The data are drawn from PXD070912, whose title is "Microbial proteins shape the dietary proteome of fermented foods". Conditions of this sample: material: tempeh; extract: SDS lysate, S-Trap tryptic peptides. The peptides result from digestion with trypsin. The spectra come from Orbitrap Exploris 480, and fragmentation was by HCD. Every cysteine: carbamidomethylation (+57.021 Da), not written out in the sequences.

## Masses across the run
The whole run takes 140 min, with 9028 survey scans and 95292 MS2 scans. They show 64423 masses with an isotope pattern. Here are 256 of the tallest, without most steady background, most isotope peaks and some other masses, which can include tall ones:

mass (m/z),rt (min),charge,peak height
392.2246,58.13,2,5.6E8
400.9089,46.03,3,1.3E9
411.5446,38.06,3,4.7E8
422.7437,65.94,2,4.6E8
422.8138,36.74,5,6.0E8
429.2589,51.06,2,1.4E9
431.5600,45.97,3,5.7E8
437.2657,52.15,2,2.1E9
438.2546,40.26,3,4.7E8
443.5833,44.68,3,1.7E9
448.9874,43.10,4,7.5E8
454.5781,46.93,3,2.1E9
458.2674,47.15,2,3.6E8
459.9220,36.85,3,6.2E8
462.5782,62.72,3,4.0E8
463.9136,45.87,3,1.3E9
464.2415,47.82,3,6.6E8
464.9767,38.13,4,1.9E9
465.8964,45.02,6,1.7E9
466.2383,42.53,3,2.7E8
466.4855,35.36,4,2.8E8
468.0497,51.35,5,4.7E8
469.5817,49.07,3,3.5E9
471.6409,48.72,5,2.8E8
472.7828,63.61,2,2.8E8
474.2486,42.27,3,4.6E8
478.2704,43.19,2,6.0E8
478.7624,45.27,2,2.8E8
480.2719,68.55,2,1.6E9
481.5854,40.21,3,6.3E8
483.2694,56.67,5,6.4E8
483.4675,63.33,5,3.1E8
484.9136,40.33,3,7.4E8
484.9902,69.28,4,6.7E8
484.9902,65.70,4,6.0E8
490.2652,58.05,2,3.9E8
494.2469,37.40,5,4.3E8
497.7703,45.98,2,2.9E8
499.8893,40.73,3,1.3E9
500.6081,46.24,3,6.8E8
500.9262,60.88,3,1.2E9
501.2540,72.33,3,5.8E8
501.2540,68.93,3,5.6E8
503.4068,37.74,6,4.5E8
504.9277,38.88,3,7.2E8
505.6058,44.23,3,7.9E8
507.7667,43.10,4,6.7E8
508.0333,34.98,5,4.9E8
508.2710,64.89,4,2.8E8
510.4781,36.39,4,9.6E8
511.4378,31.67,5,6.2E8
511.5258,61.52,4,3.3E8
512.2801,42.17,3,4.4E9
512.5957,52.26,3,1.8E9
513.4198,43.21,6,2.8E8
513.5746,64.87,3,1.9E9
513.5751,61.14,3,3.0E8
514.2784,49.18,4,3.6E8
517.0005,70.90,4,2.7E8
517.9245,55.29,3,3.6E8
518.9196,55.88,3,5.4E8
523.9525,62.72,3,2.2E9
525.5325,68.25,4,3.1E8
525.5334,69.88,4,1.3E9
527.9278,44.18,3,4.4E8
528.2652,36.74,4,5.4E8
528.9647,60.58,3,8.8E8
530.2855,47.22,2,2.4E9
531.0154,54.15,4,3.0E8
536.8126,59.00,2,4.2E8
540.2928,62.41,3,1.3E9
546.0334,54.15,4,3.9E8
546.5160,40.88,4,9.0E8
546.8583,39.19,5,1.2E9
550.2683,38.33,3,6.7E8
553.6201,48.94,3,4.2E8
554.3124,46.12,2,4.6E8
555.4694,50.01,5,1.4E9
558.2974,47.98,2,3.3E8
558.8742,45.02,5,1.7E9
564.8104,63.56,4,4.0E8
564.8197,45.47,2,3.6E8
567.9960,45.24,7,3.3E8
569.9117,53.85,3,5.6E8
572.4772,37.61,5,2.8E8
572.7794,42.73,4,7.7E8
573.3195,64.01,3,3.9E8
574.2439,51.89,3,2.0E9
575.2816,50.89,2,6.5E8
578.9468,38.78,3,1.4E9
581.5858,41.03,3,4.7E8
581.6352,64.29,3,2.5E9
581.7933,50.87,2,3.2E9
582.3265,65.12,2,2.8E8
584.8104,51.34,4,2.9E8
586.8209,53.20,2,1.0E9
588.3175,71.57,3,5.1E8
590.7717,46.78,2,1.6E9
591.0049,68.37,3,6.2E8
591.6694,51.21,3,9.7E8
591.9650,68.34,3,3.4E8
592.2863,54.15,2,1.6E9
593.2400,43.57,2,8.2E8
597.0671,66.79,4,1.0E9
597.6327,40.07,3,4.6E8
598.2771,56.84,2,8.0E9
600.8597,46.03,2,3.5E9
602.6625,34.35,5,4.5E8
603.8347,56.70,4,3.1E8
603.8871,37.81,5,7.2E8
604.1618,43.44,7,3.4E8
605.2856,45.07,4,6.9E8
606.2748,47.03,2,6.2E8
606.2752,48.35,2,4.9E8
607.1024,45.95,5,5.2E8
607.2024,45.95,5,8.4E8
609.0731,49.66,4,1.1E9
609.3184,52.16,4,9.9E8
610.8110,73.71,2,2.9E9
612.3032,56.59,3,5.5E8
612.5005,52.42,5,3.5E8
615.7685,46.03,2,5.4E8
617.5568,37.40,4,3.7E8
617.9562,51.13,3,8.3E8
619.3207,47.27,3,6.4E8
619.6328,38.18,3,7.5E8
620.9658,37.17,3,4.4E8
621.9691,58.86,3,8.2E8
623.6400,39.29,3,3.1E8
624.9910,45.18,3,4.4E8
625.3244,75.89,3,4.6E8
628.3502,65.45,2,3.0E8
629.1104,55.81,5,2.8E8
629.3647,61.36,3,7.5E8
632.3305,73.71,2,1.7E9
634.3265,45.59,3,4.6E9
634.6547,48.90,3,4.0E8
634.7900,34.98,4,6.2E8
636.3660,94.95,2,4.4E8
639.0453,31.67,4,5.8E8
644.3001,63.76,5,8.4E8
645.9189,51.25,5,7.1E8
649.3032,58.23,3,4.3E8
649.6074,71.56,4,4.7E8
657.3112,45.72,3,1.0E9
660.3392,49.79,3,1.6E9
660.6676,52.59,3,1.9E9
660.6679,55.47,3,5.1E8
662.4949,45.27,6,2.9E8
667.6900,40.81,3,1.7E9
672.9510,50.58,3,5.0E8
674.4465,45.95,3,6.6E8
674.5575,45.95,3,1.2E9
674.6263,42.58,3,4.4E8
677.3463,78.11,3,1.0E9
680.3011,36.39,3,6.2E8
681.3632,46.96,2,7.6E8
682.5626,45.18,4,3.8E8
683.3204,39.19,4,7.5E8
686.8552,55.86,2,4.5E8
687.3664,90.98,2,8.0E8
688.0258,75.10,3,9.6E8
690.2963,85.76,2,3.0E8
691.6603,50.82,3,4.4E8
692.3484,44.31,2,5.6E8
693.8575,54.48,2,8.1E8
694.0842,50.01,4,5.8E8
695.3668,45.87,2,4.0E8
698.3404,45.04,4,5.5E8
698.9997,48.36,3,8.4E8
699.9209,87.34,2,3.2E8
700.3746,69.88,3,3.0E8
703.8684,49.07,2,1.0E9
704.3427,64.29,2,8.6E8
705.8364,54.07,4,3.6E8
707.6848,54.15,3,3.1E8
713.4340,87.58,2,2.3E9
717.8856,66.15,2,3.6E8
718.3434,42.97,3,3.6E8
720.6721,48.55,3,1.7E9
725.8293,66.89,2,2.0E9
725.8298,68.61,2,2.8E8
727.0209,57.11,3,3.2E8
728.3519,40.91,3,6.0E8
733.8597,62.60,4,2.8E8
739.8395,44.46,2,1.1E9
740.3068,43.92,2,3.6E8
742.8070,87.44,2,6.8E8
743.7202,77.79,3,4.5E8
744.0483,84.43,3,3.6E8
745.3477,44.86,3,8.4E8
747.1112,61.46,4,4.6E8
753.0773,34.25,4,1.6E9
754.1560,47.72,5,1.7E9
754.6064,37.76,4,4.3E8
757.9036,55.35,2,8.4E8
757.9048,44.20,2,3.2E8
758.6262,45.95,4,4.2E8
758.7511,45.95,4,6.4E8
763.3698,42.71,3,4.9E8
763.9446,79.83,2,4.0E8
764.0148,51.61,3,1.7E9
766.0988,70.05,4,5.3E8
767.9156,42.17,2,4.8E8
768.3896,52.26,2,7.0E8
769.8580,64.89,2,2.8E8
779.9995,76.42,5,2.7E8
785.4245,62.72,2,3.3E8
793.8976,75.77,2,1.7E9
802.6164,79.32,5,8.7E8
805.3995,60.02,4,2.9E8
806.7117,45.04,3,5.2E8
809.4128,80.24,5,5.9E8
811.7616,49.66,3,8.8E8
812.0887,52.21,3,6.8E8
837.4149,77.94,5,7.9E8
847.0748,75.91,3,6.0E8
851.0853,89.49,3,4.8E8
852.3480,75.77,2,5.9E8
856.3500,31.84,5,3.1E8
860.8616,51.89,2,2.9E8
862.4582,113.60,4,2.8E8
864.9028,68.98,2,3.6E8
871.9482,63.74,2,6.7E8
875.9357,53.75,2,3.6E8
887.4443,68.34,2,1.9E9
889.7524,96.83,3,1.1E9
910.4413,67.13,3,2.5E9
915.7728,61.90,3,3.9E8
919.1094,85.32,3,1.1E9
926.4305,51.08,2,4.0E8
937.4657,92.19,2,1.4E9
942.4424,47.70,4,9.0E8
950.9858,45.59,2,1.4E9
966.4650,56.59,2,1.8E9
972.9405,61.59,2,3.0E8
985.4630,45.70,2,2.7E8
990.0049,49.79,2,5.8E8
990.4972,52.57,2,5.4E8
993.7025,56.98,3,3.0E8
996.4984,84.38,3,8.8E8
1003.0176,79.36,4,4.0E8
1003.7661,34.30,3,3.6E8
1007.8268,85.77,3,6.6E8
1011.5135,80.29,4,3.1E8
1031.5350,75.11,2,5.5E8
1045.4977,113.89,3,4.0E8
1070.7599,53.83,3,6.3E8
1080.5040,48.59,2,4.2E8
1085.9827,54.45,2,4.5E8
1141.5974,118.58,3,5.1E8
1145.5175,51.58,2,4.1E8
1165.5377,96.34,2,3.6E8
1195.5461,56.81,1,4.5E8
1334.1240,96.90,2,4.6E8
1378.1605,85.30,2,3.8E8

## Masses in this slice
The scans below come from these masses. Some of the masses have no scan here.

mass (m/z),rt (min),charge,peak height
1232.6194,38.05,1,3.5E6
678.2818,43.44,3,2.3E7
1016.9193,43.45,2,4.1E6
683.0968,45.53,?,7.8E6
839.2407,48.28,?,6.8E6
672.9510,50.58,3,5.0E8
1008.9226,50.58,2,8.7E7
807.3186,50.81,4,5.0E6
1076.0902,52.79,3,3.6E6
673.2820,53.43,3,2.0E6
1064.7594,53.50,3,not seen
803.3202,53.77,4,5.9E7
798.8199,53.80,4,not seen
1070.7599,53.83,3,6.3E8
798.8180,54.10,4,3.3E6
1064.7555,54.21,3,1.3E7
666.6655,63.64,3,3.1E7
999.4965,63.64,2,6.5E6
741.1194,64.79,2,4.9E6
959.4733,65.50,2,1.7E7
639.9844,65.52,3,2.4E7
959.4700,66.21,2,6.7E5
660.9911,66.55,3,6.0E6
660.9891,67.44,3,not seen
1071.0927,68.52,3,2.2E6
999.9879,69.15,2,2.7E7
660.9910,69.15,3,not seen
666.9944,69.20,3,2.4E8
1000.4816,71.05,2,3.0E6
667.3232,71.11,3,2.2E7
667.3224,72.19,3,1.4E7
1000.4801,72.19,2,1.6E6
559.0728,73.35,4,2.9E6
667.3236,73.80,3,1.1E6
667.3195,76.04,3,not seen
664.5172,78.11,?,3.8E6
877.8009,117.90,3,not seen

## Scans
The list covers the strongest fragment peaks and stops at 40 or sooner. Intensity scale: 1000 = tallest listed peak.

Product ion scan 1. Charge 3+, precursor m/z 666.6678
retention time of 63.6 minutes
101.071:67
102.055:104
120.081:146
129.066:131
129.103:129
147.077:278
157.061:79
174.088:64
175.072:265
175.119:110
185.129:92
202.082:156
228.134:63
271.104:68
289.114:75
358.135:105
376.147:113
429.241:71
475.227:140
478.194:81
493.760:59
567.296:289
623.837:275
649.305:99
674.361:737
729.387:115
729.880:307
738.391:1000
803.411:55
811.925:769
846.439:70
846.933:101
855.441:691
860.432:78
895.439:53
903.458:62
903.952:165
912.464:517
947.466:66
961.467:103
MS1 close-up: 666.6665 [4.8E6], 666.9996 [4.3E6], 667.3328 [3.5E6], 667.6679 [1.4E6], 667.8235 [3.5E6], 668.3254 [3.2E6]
Best hit: SSNSFQTLFENQNGRIR (prob. 99%)
Ions assigned:
mz,ion
101.071,Imm-Q
102.055,Imm-E
120.081,Imm-F
147.077,a(2)
157.061,b(2)-H2O
174.088,SN-CO internal
175.072,b(2)
175.119,y(1)
202.082,SN internal
271.104,b(3)-H2O
289.114,b(3)
358.135,b(4)-H2O
376.147,b(4)
429.241,y(7)++
493.760,y(8)++
567.296,y(9)++
623.837,y(10)++
674.361,y(11)++
729.387,y(12)-H2O++
729.880,y(12)-NH3++
738.391,y(12)++
803.411,y(13)-NH3++
811.925,y(13)++
846.439,y(14)-H2O++
846.933,y(14)-NH3++
855.441,y(14)++
903.458,y(15)-H2O++
903.952,y(15)-NH3++
912.464,y(15)++
947.466,y(16)-NH3++

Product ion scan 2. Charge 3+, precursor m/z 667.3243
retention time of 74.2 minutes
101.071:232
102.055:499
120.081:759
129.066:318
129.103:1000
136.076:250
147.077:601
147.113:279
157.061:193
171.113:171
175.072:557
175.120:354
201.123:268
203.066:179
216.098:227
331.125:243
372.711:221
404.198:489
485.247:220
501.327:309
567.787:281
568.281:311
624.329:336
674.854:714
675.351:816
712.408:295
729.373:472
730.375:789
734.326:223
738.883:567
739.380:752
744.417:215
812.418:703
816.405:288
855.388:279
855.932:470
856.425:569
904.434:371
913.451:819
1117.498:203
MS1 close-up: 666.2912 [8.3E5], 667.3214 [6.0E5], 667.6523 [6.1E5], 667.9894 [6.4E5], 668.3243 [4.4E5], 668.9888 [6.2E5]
Compared with scan 1, this peptide measures about 1.97 Da heavier. Shared peaks include scan 1's b(2) and y(1). Moved by the same mass, divided by the ion's charge: scan 1's y(15)++ to 913.451.
Best hit: SSN[Deamidated]SFQTLFENQN[Deamidated]GRIR (prob. 85%)
Ions assigned:
mz,ion
101.071,Imm-Q
102.055,Imm-E
120.081,Imm-F
147.077,a(2)
157.061,b(2)-H2O
175.072,b(2)
175.120,y(1)
203.066,SN[Deamidated] internal
372.711,y(6)++
485.247,y(8)-H2O++
501.327,y(4)
567.787,y(9)++
624.329,y(10)++
674.854,y(11)++
675.351,y(11)++ iso1
730.375,y(12)-NH3++
738.883,y(12)++
739.380,y(12)++ iso1
744.417,y(6)
812.418,y(13)++
855.932,y(14)++
913.451,y(15)++

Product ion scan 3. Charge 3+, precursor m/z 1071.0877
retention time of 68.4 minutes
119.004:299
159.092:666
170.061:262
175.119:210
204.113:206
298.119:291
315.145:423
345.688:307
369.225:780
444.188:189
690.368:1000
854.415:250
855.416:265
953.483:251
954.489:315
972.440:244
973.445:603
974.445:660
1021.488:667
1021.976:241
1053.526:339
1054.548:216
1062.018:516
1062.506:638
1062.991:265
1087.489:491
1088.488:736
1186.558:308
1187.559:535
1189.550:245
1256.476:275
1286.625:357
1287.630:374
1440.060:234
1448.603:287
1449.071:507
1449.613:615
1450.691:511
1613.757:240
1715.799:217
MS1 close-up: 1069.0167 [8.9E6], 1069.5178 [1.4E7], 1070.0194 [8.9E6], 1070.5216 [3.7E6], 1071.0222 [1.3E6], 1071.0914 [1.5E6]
Best hit: WQEQQDEDEDEDEDDEDEQ[Deamidated]IPSHPPR (prob. 40%)
Ions assigned:
mz,ion
159.092,Imm-W
175.119,y(1)
298.119,b(2)-NH3
315.145,b(2)
345.688,y(6)++
369.225,y(3)
444.188,b(3)
690.368,y(6)
1256.476,y(21)++
1440.060,y(24)-H2O++

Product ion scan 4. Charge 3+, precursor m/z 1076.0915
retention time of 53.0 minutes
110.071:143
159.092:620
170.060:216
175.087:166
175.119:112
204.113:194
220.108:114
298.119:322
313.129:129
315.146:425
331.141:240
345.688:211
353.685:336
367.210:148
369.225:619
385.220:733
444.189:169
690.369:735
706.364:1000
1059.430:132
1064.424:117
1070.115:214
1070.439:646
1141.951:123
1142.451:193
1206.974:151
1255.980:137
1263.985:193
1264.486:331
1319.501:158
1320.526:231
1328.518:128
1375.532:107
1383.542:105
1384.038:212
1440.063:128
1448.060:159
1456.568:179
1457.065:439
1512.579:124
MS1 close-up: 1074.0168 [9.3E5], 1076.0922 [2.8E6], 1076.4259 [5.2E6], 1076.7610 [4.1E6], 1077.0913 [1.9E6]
Best hit: WQEQQDEDEDEDEDDEDEQIPSHP[Oxidation]PR (prob. 10%) or WQEQQDEDEDEDEDDEDEQIPSHPP[Oxidation]R (prob. 10%) or WQEQQDEDEDEDEDDEDEQIP[Oxidation]SHPPR (prob. 5%) or WQEQQDEDEDEDEDDEDEQIPSH[Oxidation]PPR (prob. 5%)
Ions assigned (first sequence):
mz,ion
110.071,Imm-H
159.092,Imm-W
175.119,y(1)
298.119,b(2)-NH3
315.146,b(2)
353.685,y(6)++
367.210,y(3)-H2O
385.220,y(3)
444.189,b(3)
706.364,y(6)
1141.951,y(19)++
1142.451,y(19)++ iso1
1263.985,y(21)++
1264.486,y(21)++ iso1
1319.501,y(22)-NH3++
1448.060,y(24)-NH3++
1456.568,y(24)++
1457.065,y(24)++ iso1

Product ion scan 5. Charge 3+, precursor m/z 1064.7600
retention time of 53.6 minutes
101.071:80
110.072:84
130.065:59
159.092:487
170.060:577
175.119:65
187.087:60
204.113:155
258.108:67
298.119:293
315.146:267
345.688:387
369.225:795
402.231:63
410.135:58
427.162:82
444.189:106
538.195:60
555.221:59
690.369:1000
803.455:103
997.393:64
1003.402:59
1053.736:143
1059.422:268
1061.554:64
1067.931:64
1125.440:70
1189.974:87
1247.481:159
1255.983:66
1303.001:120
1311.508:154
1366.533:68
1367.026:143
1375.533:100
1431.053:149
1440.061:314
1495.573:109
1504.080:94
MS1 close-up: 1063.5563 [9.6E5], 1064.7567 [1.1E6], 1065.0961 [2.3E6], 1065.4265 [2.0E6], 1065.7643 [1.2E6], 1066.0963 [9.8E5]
Best hit: no confident match

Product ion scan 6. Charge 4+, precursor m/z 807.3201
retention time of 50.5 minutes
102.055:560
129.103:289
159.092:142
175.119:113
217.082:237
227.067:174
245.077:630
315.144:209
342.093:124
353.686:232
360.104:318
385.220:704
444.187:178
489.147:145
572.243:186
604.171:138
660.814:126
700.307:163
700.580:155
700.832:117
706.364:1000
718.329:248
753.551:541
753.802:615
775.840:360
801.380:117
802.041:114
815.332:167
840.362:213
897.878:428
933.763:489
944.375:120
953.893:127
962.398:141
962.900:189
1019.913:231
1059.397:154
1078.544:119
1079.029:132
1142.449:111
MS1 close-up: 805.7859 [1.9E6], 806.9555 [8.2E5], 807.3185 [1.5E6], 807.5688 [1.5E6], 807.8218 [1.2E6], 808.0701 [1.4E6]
Best hit: WQEQQDEDEDEDEDDEDEQIPSHPP[Oxidation]R (prob. 35%) or WQEQQDEDEDEDEDDEDEQIPSHP[Oxidation]PR (prob. 35%)
Ions assigned (first sequence):
mz,ion
102.055,Imm-E
159.092,Imm-W
175.119,y(1)
217.082,DE-CO internal
227.067,DE-H2O internal
245.077,DE internal
315.144,b(2)
342.093,DED-H2O internal
353.686,y(6)++
360.104,DED internal
385.220,y(3)
444.187,b(3)
489.147,DEDE internal
572.243,b(4)
660.814,y(11)++
700.307,b(5)
706.364,y(6)
718.329,y(12)++
775.840,y(13)++
815.332,b(6)
840.362,y(14)++
897.878,y(15)++
944.375,b(7)
962.398,y(16)++
962.900,y(16)++ iso1
1019.913,y(17)++
1059.397,b(8)

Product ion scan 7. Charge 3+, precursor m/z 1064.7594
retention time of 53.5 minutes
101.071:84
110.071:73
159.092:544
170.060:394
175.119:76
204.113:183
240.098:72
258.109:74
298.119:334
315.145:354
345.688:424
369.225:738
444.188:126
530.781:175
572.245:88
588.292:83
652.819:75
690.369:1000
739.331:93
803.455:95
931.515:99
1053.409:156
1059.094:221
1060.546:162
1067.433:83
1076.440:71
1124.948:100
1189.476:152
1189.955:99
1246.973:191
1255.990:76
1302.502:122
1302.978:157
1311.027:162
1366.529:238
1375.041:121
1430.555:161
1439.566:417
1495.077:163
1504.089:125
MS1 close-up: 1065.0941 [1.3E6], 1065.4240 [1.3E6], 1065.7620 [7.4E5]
Best hit: no confident match

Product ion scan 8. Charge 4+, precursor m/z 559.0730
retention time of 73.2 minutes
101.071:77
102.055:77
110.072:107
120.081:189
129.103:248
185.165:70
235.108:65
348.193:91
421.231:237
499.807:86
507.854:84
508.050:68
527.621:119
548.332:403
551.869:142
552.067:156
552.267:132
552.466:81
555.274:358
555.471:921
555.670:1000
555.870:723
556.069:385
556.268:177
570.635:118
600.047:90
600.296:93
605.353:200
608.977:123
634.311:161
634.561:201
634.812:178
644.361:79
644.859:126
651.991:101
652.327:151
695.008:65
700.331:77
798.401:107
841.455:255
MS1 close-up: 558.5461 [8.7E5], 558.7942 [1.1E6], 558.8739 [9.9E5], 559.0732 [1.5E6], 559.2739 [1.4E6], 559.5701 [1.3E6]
Best hit: VLQNDIDLLNPPVELEKRK (prob. 60%)
Ions assigned:
mz,ion
101.071,Imm-Q
102.055,Imm-E
129.103,y(1)-H2O
185.165,a(2)
499.807,y(8)++
548.332,y(9)++
552.267,b(5)-H2O
605.353,y(10)++
798.401,b(7)

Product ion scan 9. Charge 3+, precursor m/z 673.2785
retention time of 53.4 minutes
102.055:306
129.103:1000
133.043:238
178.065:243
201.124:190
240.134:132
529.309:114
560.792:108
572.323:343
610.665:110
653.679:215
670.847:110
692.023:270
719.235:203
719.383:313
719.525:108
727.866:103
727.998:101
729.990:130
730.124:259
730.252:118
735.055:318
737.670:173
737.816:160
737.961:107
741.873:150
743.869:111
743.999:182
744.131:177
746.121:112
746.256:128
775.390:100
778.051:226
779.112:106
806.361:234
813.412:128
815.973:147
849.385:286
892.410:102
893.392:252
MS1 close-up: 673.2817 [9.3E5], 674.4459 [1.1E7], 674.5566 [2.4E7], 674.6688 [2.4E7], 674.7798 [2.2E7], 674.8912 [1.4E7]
Best hit: CCSEMSELKSPICQ[Deamidated]CK (prob. 55%)
Ions assigned:
mz,ion
102.055,Imm-E
129.103,y(1)-H2O
133.043,a(1)
806.361,y(6)
849.385,y(14)++
893.392,y(7)

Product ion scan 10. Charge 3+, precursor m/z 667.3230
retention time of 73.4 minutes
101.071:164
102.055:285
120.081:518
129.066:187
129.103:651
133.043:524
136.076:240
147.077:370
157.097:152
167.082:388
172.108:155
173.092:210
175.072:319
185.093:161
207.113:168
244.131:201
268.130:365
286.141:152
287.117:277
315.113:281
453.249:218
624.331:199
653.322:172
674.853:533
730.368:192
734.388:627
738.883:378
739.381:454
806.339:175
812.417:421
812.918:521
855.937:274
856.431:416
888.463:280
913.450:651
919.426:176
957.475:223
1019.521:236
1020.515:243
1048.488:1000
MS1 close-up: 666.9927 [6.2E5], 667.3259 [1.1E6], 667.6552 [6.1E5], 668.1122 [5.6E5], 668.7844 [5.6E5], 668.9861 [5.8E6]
Best hit: SSN[Deamidated]SFQTLFENQN[Deamidated]GRIR (prob. 45%) or SSNSFQ[Deamidated]TLFENQN[Deamidated]GRIR (prob. 20%) or SSN[Deamidated]SFQTLFEN[Deamidated]QNGRIR (prob. 10%) or SSNSFQ[Deamidated]TLFEN[Deamidated]QNGRIR (prob. 5%)
Ions assigned (first sequence):
mz,ion
101.071,Imm-Q
102.055,Imm-E
120.081,Imm-F
147.077,a(2)
175.072,b(2)
624.331,y(10)++
674.853,y(11)++
730.368,y(12)-NH3++
738.883,y(12)++
739.381,y(12)++ iso1
812.417,y(13)++
812.918,y(13)++ iso1
855.937,y(14)++
856.431,y(14)++ iso1
913.450,y(15)++

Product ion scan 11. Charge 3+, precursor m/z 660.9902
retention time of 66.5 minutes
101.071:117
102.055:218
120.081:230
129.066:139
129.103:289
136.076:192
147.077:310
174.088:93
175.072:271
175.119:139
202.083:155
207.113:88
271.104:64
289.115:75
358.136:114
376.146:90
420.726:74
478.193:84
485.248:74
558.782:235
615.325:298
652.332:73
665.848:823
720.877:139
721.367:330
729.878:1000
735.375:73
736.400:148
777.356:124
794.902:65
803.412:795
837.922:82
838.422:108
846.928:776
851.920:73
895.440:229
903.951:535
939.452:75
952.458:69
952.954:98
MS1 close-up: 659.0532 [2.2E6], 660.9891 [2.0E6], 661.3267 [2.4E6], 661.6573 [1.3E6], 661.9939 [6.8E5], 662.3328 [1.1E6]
Best hit: SSNSFQTLFEN[Ammonia-loss]QNGRIR (prob. 30%) or SSNSFQTLFENQN[Ammonia-loss]GRIR (prob. 30%) or SSNSFQTLFENQ[Ammonia-loss]NGRIR (prob. 10%)
Ions assigned (first sequence):
mz,ion
101.071,Imm-Q
102.055,Imm-E
120.081,Imm-F
147.077,a(2)
174.088,SN-CO internal
175.072,b(2)
175.119,y(1)
202.083,SN internal
271.104,b(3)-H2O
289.115,b(3)
358.136,b(4)-H2O
376.146,b(4)
420.726,y(7)++
485.248,y(8)++
558.782,y(9)++
615.325,y(10)++
665.848,y(11)++
720.877,y(12)-H2O++
721.367,y(12)-NH3++
729.878,y(12)++
794.902,y(13)-NH3++
803.412,y(13)++
837.922,y(14)-H2O++
838.422,y(14)-NH3++
846.928,y(14)++
895.440,y(15)-NH3++
903.951,y(15)++
952.458,y(8)-NH3

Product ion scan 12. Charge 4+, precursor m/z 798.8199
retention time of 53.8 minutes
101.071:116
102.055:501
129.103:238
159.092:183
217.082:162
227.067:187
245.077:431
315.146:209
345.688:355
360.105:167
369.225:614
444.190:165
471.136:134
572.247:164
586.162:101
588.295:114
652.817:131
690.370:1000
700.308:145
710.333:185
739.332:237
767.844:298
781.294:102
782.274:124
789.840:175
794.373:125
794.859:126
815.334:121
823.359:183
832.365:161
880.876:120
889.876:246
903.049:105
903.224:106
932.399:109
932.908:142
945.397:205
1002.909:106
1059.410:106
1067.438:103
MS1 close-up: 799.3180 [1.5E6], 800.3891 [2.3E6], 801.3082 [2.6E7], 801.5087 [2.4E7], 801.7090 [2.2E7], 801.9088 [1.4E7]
Best hit: WQEQQDEDEDED[Dehydrated]EDDEDEQIPSHPPR (prob. 35%) or WQEQQDEDEDEDE[Dehydrated]DDEDEQIPSHPPR (prob. 25%) or WQEQQDEDEDE[Dehydrated]DEDDEDEQIPSHPPR (prob. 20%)
Ions assigned (first sequence):
mz,ion
101.071,Imm-Q
102.055,Imm-E
159.092,Imm-W
217.082,DE-CO internal
227.067,ED[Dehydrated] internal
245.077,DE internal
315.146,b(2)
345.688,y(6)++
360.105,DED internal
369.225,y(3)
444.190,b(3)
471.136,EDED[Dehydrated] internal
572.247,b(4)
588.295,y(10)++
652.817,y(11)++
690.370,y(6)
700.308,b(5)
710.333,y(12)++
767.844,y(13)++
815.334,b(6)
823.359,y(14)-H2O++
832.365,y(14)++
880.876,y(15)++
945.397,y(16)++
1002.909,y(17)++
1059.410,b(8)
1067.438,y(18)++

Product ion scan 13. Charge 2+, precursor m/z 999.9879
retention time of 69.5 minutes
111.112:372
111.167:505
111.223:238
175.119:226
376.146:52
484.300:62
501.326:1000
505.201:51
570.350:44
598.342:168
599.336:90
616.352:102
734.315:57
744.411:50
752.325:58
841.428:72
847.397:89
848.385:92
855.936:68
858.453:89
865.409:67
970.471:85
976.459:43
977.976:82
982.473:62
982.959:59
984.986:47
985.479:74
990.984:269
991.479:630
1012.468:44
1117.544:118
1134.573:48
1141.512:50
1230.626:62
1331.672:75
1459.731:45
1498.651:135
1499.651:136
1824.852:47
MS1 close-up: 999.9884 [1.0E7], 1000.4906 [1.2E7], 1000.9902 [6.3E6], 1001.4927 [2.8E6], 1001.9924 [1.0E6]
Against scan 2, this peptide measures about 0.99 Da lighter. Recurring here: scan 2's y(1), y(4), y(6) and y(14)++.
Best hit: SSNSFQTLFENQN[Deamidated]GRIR (prob. 99%)
Ions assigned:
mz,ion
175.119,y(1)
376.146,b(4)
484.300,y(4)-NH3
501.326,y(4)
505.201,b(5)-H2O
599.336,y(5)-NH3
616.352,y(5)
734.315,b(7)-H2O
744.411,y(6)
752.325,b(7)
841.428,y(7)-NH3
847.397,b(8)-H2O
848.385,b(8)-NH3
855.936,y(14)++
858.453,y(7)
865.409,b(8)
970.471,y(8)-NH3
990.984,precursor-H2O++
991.479,precursor-NH3++
1012.468,b(9)
1117.544,y(9)-NH3
1134.573,y(9)
1141.512,b(10)
1230.626,y(10)-NH3
1331.672,y(11)-NH3
1459.731,y(12)-NH3
1498.651,b(13)
1499.651,b(13) iso1
1824.852,b(16)

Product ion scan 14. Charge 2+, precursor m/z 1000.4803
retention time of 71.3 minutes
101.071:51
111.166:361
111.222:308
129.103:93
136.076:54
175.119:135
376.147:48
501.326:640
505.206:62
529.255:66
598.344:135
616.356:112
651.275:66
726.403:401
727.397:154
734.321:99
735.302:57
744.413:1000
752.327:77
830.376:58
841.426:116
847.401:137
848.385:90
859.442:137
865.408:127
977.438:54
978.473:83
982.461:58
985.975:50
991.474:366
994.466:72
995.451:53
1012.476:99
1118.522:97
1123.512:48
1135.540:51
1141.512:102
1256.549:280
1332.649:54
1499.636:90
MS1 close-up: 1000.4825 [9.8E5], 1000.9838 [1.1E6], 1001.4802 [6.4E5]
Same neutral mass as scan 2, in a different charge state, but 3 min earlier. A modification may sit on another residue here, which would move the fragments between the two sites. Recurring here: scan 2's y(1), y(4) and y(6).
Best hit: SSNSFQTLFEN[Deamidated]QN[Deamidated]GRIR (prob. 98%)
Ions assigned:
mz,ion
101.071,Imm-Q
175.119,y(1)
376.147,b(4)
501.326,y(4)
505.206,b(5)-H2O
616.356,y(5)
651.275,b(6)
734.321,b(7)-H2O
735.302,b(7)-NH3
744.413,y(6)
752.327,b(7)
847.401,b(8)-H2O
848.385,b(8)-NH3
859.442,y(7)
865.408,b(8)
991.474,precursor-H2O++
994.466,b(9)-H2O
995.451,b(9)-NH3
1012.476,b(9)
1118.522,y(9)-NH3
1123.512,b(10)-H2O
1135.540,y(9)
1141.512,b(10)
1256.549,b(11)
1332.649,y(11)-NH3
1499.636,b(13)

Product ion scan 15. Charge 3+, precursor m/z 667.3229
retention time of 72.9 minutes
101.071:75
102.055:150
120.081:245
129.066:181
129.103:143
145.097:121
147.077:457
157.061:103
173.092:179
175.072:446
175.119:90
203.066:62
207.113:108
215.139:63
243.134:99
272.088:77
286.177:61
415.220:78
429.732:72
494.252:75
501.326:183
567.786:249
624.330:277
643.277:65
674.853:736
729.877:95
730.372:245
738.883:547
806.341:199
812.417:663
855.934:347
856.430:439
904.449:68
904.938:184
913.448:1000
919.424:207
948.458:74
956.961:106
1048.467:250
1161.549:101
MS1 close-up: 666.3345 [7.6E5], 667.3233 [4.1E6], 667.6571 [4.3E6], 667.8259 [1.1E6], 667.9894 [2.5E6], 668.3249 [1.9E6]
Same precursor as scan 2. Shared peaks include that scan's y(4), y(9)++, y(10)++, y(11)++, y(12)++, y(13)++, y(14)++ and y(15)++.
Best hit: SSN[Deamidated]SFQTLFENQN[Deamidated]GRIR (prob. 90%) or SSN[Deamidated]SFQTLFEN[Deamidated]QNGRIR (prob. 5%)
Ions assigned (first sequence):
mz,ion
101.071,Imm-Q
102.055,Imm-E
120.081,Imm-F
147.077,a(2)
157.061,b(2)-H2O
175.072,b(2)
175.119,y(1)
203.066,SN[Deamidated] internal
215.139,TL internal
272.088,b(3)-H2O
429.732,y(7)++
494.252,y(8)++
501.326,y(4)
567.786,y(9)++
624.330,y(10)++
674.853,y(11)++
729.877,y(12)-H2O++
730.372,y(12)-NH3++
738.883,y(12)++
812.417,y(13)++
855.934,y(14)++
856.430,y(14)++ iso1
904.449,y(15)-H2O++
904.938,y(15)-NH3++
913.448,y(15)++
948.458,y(16)-NH3++
956.961,y(16)++

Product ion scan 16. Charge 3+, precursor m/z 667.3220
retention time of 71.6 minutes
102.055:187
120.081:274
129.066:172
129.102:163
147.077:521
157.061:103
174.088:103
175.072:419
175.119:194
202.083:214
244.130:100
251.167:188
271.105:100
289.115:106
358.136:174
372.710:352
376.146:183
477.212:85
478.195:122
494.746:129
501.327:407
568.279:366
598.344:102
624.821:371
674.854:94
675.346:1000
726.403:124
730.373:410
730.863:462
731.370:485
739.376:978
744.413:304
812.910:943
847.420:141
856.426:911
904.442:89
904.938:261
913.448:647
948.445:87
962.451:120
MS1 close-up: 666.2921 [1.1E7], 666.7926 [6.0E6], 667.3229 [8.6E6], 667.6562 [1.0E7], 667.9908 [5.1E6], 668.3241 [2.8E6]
Same neutral mass as scan 14, at another charge and at about the same time. Shared peaks include that scan's b(4), y(1), y(4) and y(6).
Best hit: SSNSFQTLFEN[Deamidated]QN[Deamidated]GRIR (prob. 98%)
Ions assigned:
mz,ion
102.055,Imm-E
120.081,Imm-F
147.077,a(2)
157.061,b(2)-H2O
174.088,SN-CO internal
175.072,b(2)
175.119,y(1)
202.083,SN internal
251.167,y(4)++
271.105,b(3)-H2O
289.115,b(3)
358.136,b(4)-H2O
372.710,y(6)++
376.146,b(4)
477.212,NSFQ internal
494.746,y(8)++
501.327,y(4)
568.279,y(9)++
624.821,y(10)++
675.346,y(11)++
730.373,y(12)-H2O++
730.863,y(12)-NH3++
731.370,y(12)-NH3++ iso1
739.376,y(12)++
744.413,y(6)
812.910,y(13)++
847.420,y(14)-H2O++
856.426,y(14)++
904.442,y(15)-H2O++
904.938,y(15)-NH3++
913.448,y(15)++
948.445,y(16)-NH3++

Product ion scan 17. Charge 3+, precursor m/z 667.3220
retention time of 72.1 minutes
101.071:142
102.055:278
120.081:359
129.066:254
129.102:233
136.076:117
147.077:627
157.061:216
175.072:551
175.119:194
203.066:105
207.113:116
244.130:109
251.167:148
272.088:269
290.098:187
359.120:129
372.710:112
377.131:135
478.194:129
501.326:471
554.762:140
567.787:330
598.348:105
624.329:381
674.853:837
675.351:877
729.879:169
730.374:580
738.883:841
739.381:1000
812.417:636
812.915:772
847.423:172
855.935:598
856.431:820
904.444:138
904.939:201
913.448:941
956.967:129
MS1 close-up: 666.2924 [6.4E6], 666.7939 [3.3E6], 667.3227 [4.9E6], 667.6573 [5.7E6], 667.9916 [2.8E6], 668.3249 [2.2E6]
Same precursor as scan 16 and at about the same time. A modification may sit on another residue here, which would move the fragments between the two sites. Shared peaks include that scan's b(2), y(1), y(4), y(4)++, y(6)++ and y(15)++.
Best hit: SSN[Deamidated]SFQTLFENQN[Deamidated]GRIR (prob. 98%)
Ions assigned:
mz,ion
101.071,Imm-Q
102.055,Imm-E
120.081,Imm-F
147.077,a(2)
157.061,b(2)-H2O
175.072,b(2)
175.119,y(1)
203.066,SN[Deamidated] internal
251.167,y(4)++
272.088,b(3)-H2O
290.098,b(3)
359.120,b(4)-H2O
372.710,y(6)++
377.131,b(4)
478.194,N[Deamidated]SFQ internal
501.326,y(4)
567.787,y(9)++
624.329,y(10)++
674.853,y(11)++
675.351,y(11)++ iso1
729.879,y(12)-H2O++
730.374,y(12)-NH3++
738.883,y(12)++
739.381,y(12)++ iso1
812.417,y(13)++
812.915,y(13)++ iso1
847.423,y(14)-NH3++
855.935,y(14)++
856.431,y(14)++ iso1
904.444,y(15)-H2O++
904.939,y(15)-NH3++
913.448,y(15)++
956.967,y(16)++

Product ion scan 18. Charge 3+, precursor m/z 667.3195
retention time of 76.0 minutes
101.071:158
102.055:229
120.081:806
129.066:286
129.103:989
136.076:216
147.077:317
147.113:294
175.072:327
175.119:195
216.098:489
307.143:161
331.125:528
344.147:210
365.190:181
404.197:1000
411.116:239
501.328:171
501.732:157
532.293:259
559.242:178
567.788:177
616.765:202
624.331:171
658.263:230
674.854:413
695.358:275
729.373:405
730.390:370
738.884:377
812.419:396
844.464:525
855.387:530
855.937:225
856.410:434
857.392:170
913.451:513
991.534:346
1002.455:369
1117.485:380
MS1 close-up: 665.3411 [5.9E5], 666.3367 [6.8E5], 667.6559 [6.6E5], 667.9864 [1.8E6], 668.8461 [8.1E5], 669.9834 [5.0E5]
The same precursor as scan 16, but 4 min later. A modification may sit on another residue here, which would move the fragments between the two sites. Recurring here: scan 16's b(2), y(1), y(4) and y(15)++.
Best hit: SSN[Deamidated]SFQTLFENQN[Deamidated]GRIR (prob. 90%) or SSN[Deamidated]SFQTLFEN[Deamidated]QNGRIR (prob. 5%)
Ions assigned (first sequence):
mz,ion
101.071,Imm-Q
102.055,Imm-E
120.081,Imm-F
147.077,a(2)
175.072,b(2)
175.119,y(1)
501.328,y(4)
567.788,y(9)++
624.331,y(10)++
674.854,y(11)++
738.884,y(12)++
812.419,y(13)++
855.937,y(14)++
913.451,y(15)++

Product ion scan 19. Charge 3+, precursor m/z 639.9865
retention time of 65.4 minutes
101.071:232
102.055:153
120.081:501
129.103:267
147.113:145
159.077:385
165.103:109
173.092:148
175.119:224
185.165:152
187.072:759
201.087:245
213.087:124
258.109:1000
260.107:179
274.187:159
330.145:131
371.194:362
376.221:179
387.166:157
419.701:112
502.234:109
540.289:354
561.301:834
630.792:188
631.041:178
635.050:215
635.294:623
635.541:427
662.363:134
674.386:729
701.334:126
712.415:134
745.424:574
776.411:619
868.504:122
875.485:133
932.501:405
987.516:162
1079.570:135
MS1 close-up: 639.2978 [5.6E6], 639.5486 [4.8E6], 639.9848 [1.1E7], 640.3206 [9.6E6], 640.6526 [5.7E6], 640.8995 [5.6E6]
Best hit: DAALMQATENQALGQTQK (prob. 99%)
Ions assigned:
mz,ion
101.071,Imm-Q
102.055,Imm-E
129.103,y(1)-H2O
147.113,y(1)
159.077,a(2)
173.092,AT internal
187.072,b(2)
258.109,b(3)
260.107,MQ internal
371.194,b(4)
376.221,y(3)
502.234,b(5)
561.301,y(5)
674.386,y(6)
701.334,b(7)
745.424,y(7)
987.516,y(9)
Likely co-fragmented peptide: EAFGVNM[Oxidation]QIVR (2+, m/z 640.33): y(1) 175.119, b(2) 201.087, y(2) 274.187, y(5) 662.363, y(6) 776.411, y(7) 875.485, y(8) 932.501, y(9) 1079.570

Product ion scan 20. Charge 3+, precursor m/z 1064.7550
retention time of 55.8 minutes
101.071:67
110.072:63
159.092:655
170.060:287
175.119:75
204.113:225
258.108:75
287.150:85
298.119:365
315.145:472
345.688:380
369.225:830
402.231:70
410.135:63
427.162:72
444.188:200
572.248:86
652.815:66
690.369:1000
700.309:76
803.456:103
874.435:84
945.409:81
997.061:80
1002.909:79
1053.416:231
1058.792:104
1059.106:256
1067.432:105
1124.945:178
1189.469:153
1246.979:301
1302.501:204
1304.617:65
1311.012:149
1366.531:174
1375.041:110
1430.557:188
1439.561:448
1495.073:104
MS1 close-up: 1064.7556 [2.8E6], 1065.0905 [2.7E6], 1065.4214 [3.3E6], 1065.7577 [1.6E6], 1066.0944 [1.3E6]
Best hit: WQEQQDEDEDED[Dehydrated]EDDEDEQIPSHPPR (prob. 15%) or WQEQQDEDEDEDED[Dehydrated]DEDEQIPSHPPR (prob. 15%) or WQEQQDEDEDEDEDD[Dehydrated]EDEQIPSHPPR (prob. 15%) or WQEQQDEDEDE[Dehydrated]DEDDEDEQIPSHPPR (prob. 15%)
Ions assigned (first sequence):
mz,ion
101.071,Imm-Q
110.072,Imm-H
159.092,Imm-W
175.119,y(1)
258.108,QE internal
287.150,a(2)
298.119,b(2)-NH3
315.145,b(2)
345.688,y(6)++
369.225,y(3)
402.231,y(7)++
427.162,b(3)-NH3
444.188,b(3)
572.248,b(4)
652.815,y(11)++
690.369,y(6)
700.309,b(5)
803.456,y(7)
1002.909,y(17)++
1067.432,y(18)++
1124.945,y(19)++
1189.469,y(20)++
1246.979,y(21)++
1302.501,y(22)-NH3++
1304.617,y(11)
1311.012,y(22)++
1366.531,y(23)-NH3++
1375.041,y(23)++
1430.557,y(24)-H2O++
1439.561,y(24)++
1495.073,y(25)-NH3++

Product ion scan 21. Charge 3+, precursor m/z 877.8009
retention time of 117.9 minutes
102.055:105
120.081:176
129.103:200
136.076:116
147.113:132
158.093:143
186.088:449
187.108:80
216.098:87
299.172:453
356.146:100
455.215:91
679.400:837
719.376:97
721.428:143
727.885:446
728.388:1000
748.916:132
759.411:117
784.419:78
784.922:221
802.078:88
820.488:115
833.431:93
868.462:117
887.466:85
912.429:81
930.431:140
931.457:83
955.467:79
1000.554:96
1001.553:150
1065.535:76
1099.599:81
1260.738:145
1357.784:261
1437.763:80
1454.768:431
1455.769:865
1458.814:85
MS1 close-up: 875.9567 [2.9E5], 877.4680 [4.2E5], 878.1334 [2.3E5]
Best hit: ETCEPVTIIETPPMVIVGVVGYVK via the M+1 peak (prob. 90%)
Ions assigned:
mz,ion
102.055,a(1)
129.103,y(1)-H2O
136.076,Imm-Y
147.113,y(1)
679.400,y(13)++
721.428,y(7)
820.488,y(8)
912.429,b(8)-H2O
930.431,b(8)
1260.738,y(12)
1357.784,y(13)
1458.814,y(14)

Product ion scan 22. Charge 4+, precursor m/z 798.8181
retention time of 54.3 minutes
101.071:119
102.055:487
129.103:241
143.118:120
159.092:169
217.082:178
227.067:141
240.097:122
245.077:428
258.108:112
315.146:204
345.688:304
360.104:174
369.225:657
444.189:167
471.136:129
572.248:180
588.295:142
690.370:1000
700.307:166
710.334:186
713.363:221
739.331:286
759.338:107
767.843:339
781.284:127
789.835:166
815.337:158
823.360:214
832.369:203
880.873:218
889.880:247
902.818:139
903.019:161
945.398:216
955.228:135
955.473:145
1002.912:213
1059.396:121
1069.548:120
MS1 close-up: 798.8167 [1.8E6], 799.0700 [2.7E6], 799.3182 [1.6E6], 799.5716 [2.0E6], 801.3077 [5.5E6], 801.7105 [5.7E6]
Best hit: WQEQQDEDEDEDE[Dehydrated]DDEDEQIPSHPPR (prob. 25%) or WQEQQDEDEDED[Dehydrated]EDDEDEQIPSHPPR (prob. 25%) or WQEQQDEDEDE[Dehydrated]DEDDEDEQIPSHPPR (prob. 25%)
Ions assigned (first sequence):
mz,ion
101.071,Imm-Q
102.055,Imm-E
159.092,Imm-W
217.082,DE-CO internal
227.067,DE[Dehydrated] internal
240.097,QE-H2O internal
245.077,DE internal
258.108,QE internal
315.146,b(2)
345.688,y(6)++
360.104,DED internal
369.225,y(3)
444.189,b(3)
471.136,DEDE[Dehydrated] internal
572.248,b(4)
588.295,y(10)++
690.370,y(6)
700.307,b(5)
710.334,y(12)++
759.338,y(13)-NH3++
767.843,y(13)++
815.337,b(6)
823.360,y(14)++
880.873,y(15)++
945.398,y(16)++
1002.912,y(17)++
1059.396,b(8)

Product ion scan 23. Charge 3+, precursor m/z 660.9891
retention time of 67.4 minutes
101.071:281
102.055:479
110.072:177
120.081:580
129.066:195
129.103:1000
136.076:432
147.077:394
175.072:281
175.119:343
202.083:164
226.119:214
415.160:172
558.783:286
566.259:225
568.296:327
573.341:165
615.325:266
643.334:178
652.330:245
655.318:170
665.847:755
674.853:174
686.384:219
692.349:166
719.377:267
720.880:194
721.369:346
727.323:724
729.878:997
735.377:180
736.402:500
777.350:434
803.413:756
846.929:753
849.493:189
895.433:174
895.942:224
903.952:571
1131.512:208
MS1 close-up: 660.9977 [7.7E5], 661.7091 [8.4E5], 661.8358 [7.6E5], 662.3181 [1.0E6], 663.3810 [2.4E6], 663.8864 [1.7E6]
Best hit: SSNSFQTLFEN[Ammonia-loss]QNGRIR (prob. 30%) or SSNSFQTLFENQN[Ammonia-loss]GRIR (prob. 30%) or SSNSFQTLFENQ[Ammonia-loss]NGRIR (prob. 10%)
Ions assigned (first sequence):
mz,ion
101.071,Imm-Q
102.055,Imm-E
120.081,Imm-F
147.077,a(2)
175.072,b(2)
175.119,y(1)
202.083,SN internal
558.783,y(9)++
615.325,y(10)++
655.318,precursor-NH3+++
665.847,y(11)++
720.880,y(12)-H2O++
721.369,y(12)-NH3++
729.878,y(12)++
803.413,y(13)++
846.929,y(14)++
895.433,y(15)-NH3++
895.942,y(15)-NH3++ iso1
903.952,y(15)++

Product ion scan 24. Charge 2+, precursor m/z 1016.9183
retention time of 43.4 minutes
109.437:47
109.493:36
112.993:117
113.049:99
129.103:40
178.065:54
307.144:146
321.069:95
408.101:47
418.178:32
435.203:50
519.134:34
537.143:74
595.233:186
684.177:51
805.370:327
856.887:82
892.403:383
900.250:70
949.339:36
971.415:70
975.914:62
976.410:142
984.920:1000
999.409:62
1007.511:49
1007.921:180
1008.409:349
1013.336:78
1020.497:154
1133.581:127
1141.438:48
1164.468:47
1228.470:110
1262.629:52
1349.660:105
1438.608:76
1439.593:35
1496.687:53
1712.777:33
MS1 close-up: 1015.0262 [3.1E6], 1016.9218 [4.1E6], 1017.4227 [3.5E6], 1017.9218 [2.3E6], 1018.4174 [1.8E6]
Best hit: CCSEM[Oxidation]SELKSPICQCK (prob. 99%)
Ions assigned:
mz,ion
129.103,y(1)-H2O
307.144,y(2)
321.069,b(2)
408.101,b(3)
418.178,y(3)-NH3
435.203,y(3)
519.134,b(4)-H2O
537.143,b(4)
595.233,y(4)
684.177,b(5)
805.370,y(6)
856.887,y(14)++
892.403,y(7)
900.250,b(7)
949.339,b(8)-CH4SO
984.920,precursor-CH4SO++
1007.921,precursor-H2O++
1008.409,precursor-NH3++
1013.336,b(8)
1020.497,y(8)
1133.581,y(9)
1141.438,b(9)
1164.468,b(10)-CH4SO
1228.470,b(10)
1262.629,y(10)
1349.660,y(11)
1438.608,b(12)
1496.687,y(12)
1712.777,y(14)

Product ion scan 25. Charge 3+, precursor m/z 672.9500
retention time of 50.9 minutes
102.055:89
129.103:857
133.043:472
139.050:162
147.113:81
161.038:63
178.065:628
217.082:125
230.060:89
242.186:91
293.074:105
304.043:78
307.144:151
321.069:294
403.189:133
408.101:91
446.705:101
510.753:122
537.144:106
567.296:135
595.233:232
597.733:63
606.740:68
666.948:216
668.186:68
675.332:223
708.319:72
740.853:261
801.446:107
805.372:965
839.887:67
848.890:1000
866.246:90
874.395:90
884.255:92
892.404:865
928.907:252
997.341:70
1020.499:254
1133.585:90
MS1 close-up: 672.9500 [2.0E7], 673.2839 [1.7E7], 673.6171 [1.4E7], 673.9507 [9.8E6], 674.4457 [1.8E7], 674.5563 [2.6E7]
Compared with scan 24, this peptide measures about 15.99 Da lighter. Shared peaks include scan 24's b(3), b(4), y(2), y(4), y(6), y(7), y(8) and y(9). Moved by the same mass, divided by the ion's charge: scan 24's b(5) to 668.186, b(7) to 884.255, b(8) to 997.341, y(14)++ to 848.890.
Best hit: CCSEMSELKSPICQCK (prob. 99%)
Ions assigned:
mz,ion
102.055,Imm-E
129.103,y(1)-H2O
133.043,a(1)
147.113,y(1)
217.082,SE internal
242.186,LK internal
293.074,a(2)
307.144,y(2)
321.069,b(2)
403.189,y(6)++
408.101,b(3)
446.705,y(7)++
510.753,y(8)++
537.144,b(4)
567.296,y(9)++
595.233,y(4)
597.733,b(10)-H2O++
606.740,b(10)++
666.948,precursor-H2O+++
668.186,b(5)
675.332,y(11)++
708.319,y(5)
740.853,y(12)++
805.372,y(6)
839.887,y(14)-H2O++
848.890,y(14)++
866.246,b(7)-H2O
874.395,y(7)-H2O
884.255,b(7)
892.404,y(7)
928.907,y(15)++
997.341,b(8)
1020.499,y(8)
1133.585,y(9)

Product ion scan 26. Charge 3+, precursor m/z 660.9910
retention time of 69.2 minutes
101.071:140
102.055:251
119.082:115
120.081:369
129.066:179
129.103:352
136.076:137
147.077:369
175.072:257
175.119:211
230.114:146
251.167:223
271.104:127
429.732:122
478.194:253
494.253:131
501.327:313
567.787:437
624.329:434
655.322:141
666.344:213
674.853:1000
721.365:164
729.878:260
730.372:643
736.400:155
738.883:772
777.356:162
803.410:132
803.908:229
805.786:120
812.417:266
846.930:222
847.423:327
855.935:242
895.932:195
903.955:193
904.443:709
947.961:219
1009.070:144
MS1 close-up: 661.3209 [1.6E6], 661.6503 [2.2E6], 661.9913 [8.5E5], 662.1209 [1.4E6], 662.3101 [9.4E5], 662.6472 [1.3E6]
Best hit: SSNSFQTLFENQN[Ammonia-loss]GRIR (prob. 15%) or SSNSFQTLFEN[Ammonia-loss]QNGRIR (prob. 15%) or SSNSFQTLFENQ[Ammonia-loss]NGRIR (prob. 5%) or SSNSFQ[Ammonia-loss]TLFENQNGRIR (prob. 5%)
Ions assigned (first sequence):
mz,ion
101.071,Imm-Q
102.055,Imm-E
120.081,Imm-F
147.077,a(2)
175.072,b(2)
175.119,y(1)
251.167,y(4)++
271.104,b(3)-H2O
501.327,y(4)
655.322,precursor-NH3+++
721.365,y(12)-NH3++
729.878,y(12)++
803.410,y(13)++
803.908,y(13)++ iso1
846.930,y(14)++
903.955,y(15)++

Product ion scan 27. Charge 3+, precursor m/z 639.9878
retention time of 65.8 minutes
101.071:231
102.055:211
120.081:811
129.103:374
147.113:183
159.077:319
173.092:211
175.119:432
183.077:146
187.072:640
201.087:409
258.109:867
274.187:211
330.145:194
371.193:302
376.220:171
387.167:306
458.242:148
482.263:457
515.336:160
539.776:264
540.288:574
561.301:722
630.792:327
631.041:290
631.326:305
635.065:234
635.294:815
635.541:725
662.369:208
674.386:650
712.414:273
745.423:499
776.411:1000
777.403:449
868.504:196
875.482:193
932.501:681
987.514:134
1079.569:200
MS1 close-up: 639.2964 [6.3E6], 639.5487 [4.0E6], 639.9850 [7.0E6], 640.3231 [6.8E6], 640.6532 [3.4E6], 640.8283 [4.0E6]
The same precursor as scan 19 and at about the same time. Shared peaks include scan 19's b(2), b(3), b(4), y(1), y(3), y(5), y(6) and y(7).
Best hit: DAALMQATENQALGQTQK (prob. 99%)
Ions assigned:
mz,ion
101.071,Imm-Q
102.055,Imm-E
129.103,y(1)-H2O
147.113,y(1)
159.077,a(2)
187.072,b(2)
258.109,b(3)
371.193,b(4)
376.220,y(3)
561.301,y(5)
674.386,y(6)
745.423,y(7)
Likely co-fragmented peptide: EAFGVNM[Oxidation]QIVR (2+, m/z 640.33): y(1) 175.119, b(2) 201.087, y(2) 274.187, y(5) 662.369, y(6) 776.411, y(7) 875.482, y(8) 932.501, y(9) 1079.569

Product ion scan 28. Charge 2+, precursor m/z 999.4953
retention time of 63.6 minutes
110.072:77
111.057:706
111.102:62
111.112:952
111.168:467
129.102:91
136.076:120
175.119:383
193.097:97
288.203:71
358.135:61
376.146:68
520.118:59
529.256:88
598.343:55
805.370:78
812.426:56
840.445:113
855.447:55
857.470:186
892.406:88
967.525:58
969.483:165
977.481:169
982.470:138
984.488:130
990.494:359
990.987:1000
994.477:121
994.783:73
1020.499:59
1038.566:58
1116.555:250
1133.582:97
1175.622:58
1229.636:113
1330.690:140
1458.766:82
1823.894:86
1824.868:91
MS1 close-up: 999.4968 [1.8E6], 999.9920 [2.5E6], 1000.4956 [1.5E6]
Same neutral mass as scan 1, at another charge and at about the same time. Recurring here: scan 1's b(4), y(1) and y(14)++.
Best hit: SSNSFQTLFENQNGRIR (prob. 90%)
Ions assigned:
mz,ion
175.119,y(1)
288.203,y(2)
358.135,b(4)-H2O
376.146,b(4)
598.343,y(5)-NH3
840.445,y(7)-NH3
855.447,y(14)++
857.470,y(7)
969.483,y(8)-NH3
990.494,precursor-H2O++
990.987,precursor-NH3++
1116.555,y(9)-NH3
1133.582,y(9)
1229.636,y(10)-NH3
1330.690,y(11)-NH3

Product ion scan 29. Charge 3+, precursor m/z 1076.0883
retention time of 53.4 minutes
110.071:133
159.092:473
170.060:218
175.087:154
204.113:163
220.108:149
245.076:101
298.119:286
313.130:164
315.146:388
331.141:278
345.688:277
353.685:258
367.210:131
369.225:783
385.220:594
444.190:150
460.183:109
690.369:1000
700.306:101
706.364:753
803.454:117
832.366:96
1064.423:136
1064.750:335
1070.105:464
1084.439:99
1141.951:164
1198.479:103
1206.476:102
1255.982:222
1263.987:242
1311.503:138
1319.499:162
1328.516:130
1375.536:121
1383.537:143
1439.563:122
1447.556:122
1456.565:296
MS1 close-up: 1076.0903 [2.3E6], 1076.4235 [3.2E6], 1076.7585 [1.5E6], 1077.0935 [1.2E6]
Best hit: unknown

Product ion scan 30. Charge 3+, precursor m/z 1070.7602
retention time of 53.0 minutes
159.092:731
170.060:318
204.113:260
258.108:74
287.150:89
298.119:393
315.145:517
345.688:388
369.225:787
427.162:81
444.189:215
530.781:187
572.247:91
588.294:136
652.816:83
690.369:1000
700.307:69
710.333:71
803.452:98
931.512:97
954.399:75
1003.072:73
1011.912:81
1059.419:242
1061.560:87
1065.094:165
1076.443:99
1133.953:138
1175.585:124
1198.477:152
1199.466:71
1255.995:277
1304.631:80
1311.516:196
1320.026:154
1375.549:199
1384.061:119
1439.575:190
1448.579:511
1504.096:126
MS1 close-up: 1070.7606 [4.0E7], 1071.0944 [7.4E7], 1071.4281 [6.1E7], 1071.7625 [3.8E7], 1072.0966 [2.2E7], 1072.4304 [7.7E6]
Best hit: WQEQQDEDEDEDEDDEDEQIPSHPPR (prob. 99%)
Ions assigned:
mz,ion
159.092,Imm-W
258.108,QE internal
287.150,a(2)
298.119,b(2)-NH3
315.145,b(2)
345.688,y(6)++
369.225,y(3)
427.162,b(3)-NH3
444.189,b(3)
530.781,y(9)++
572.247,b(4)
588.294,y(10)++
652.816,y(11)++
690.369,y(6)
700.307,b(5)
710.333,y(12)++
803.452,y(7)
931.512,y(8)
954.399,y(16)++
1011.912,y(17)++
1065.094,precursor-NH3+++
1076.443,y(18)++
1133.953,y(19)++
1175.585,y(10)
1198.477,y(20)++
1255.995,y(21)++
1304.631,y(11)
1311.516,y(22)-NH3++
1320.026,y(22)++
1439.575,y(24)-H2O++
1448.579,y(24)++
1504.096,y(25)-NH3++

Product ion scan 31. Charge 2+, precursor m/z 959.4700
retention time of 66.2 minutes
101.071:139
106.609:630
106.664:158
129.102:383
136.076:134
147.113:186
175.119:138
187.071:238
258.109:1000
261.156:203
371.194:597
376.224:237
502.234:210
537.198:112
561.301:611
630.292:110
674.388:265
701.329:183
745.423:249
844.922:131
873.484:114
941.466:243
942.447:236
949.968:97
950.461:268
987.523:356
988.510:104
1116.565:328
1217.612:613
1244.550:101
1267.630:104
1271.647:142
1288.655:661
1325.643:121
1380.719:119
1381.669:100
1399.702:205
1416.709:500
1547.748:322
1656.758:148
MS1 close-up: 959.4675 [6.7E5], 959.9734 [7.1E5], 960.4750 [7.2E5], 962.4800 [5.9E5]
The same neutral mass as scan 19, in a different charge state. The peaks in common include that scan's b(5), b(7), y(1), y(3), y(5), y(6), y(7) and y(9).
Best hit: DAALMQATENQALGQTQK (prob. 99%)
Ions assigned:
mz,ion
101.071,Imm-Q
129.102,y(1)-H2O
147.113,y(1)
187.071,b(2)
258.109,b(3)
371.194,b(4)
376.224,y(3)
502.234,b(5)
561.301,y(5)
630.292,b(6)
674.388,y(6)
701.329,b(7)
745.423,y(7)
873.484,y(8)
950.461,precursor-H2O++
987.523,y(9)
1116.565,y(10)
1217.612,y(11)
1244.550,b(12)
1288.655,y(12)
1399.702,y(13)-NH3
1416.709,y(13)
1547.748,y(14)

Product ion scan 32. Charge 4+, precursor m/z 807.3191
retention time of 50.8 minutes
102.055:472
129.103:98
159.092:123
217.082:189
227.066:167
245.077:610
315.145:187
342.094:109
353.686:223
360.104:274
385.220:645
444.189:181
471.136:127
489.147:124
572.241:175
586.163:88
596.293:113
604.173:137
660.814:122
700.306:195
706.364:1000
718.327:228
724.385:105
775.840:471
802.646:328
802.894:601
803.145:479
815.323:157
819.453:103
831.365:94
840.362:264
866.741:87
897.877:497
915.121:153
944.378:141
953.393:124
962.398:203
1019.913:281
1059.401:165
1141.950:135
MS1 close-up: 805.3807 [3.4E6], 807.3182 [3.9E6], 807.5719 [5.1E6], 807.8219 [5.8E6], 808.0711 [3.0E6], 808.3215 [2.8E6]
Best hit: WQEQQDEDEDEDEDDEDEQIPSHPP[Oxidation]R (prob. 35%) or WQEQQDEDEDEDEDDEDEQIPSHP[Oxidation]PR (prob. 35%)
Ions assigned (first sequence):
mz,ion
102.055,Imm-E
159.092,Imm-W
217.082,DE-CO internal
227.066,DE-H2O internal
245.077,DE internal
315.145,b(2)
342.094,DED-H2O internal
353.686,y(6)++
360.104,DED internal
385.220,y(3)
444.189,b(3)
489.147,DEDE internal
572.241,b(4)
596.293,y(10)++
660.814,y(11)++
700.306,b(5)
706.364,y(6)
718.327,y(12)++
775.840,y(13)++
819.453,y(7)
831.365,y(14)-H2O++
840.362,y(14)++
897.877,y(15)++
944.378,b(7)
953.393,y(16)-H2O++
962.398,y(16)++
1019.913,y(17)++
1059.401,b(8)
1141.950,y(19)++

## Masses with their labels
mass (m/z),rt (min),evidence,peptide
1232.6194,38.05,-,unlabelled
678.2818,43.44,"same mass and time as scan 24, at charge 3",CCSEM[Oxidation]SELKSPICQCK
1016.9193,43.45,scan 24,CCSEM[Oxidation]SELKSPICQCK
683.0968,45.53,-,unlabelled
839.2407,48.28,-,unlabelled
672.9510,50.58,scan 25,CCSEMSELKSPICQCK
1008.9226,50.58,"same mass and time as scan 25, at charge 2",CCSEMSELKSPICQCK
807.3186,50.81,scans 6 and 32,WQEQQDEDEDEDEDDEDEQIPSHPP[Oxidation]R (only a guess)
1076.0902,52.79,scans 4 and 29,WQEQQDEDEDEDEDDEDEQIPSHP[Oxidation]PR (only a guess)
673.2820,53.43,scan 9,CCSEMSELKSPICQ[Deamidated]CK (uncertain)
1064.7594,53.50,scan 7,unlabelled
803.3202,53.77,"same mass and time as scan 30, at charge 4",WQEQQDEDEDEDEDDEDEQIPSHPPR
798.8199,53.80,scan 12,WQEQQDEDEDED[Dehydrated]EDDEDEQIPSHPPR (site uncertain)
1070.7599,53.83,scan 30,WQEQQDEDEDEDEDDEDEQIPSHPPR
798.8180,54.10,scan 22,WQEQQDEDEDEDE[Dehydrated]DDEDEQIPSHPPR (only a guess)
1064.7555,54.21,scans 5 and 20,WQEQQDEDEDED[Dehydrated]EDDEDEQIPSHPPR (only a guess)
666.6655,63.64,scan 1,SSNSFQTLFENQNGRIR
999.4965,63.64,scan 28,SSNSFQTLFENQNGRIR
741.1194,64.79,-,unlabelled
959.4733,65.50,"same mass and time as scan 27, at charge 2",DAALMQATENQALGQTQK
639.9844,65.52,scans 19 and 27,DAALMQATENQALGQTQK
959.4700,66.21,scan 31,DAALMQATENQALGQTQK
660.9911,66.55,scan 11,SSNSFQTLFEN[Ammonia-loss]QNGRIR (only a guess)
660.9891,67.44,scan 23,SSNSFQTLFEN[Ammonia-loss]QNGRIR (only a guess)
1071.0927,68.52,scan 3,WQEQQDEDEDEDEDDEDEQ[Deamidated]IPSHPPR (only a guess)
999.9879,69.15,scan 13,SSNSFQTLFENQN[Deamidated]GRIR
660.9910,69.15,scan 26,SSNSFQTLFENQN[Ammonia-loss]GRIR (only a guess)
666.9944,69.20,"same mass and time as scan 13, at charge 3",SSNSFQTLFENQN[Deamidated]GRIR
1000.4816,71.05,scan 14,SSNSFQTLFEN[Deamidated]QN[Deamidated]GRIR
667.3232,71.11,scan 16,SSNSFQTLFEN[Deamidated]QN[Deamidated]GRIR
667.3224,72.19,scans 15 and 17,SSN[Deamidated]SFQTLFENQN[Deamidated]GRIR
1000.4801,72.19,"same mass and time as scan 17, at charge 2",SSN[Deamidated]SFQTLFENQN[Deamidated]GRIR
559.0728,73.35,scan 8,VLQNDIDLLNPPVELEKRK (uncertain)
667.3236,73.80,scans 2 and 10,SSN[Deamidated]SFQTLFENQN[Deamidated]GRIR
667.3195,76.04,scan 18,SSN[Deamidated]SFQTLFENQN[Deamidated]GRIR (site uncertain)
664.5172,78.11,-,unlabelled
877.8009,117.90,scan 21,ETCEPVTIIETPPMVIVGVVGYVK via the M+1 peak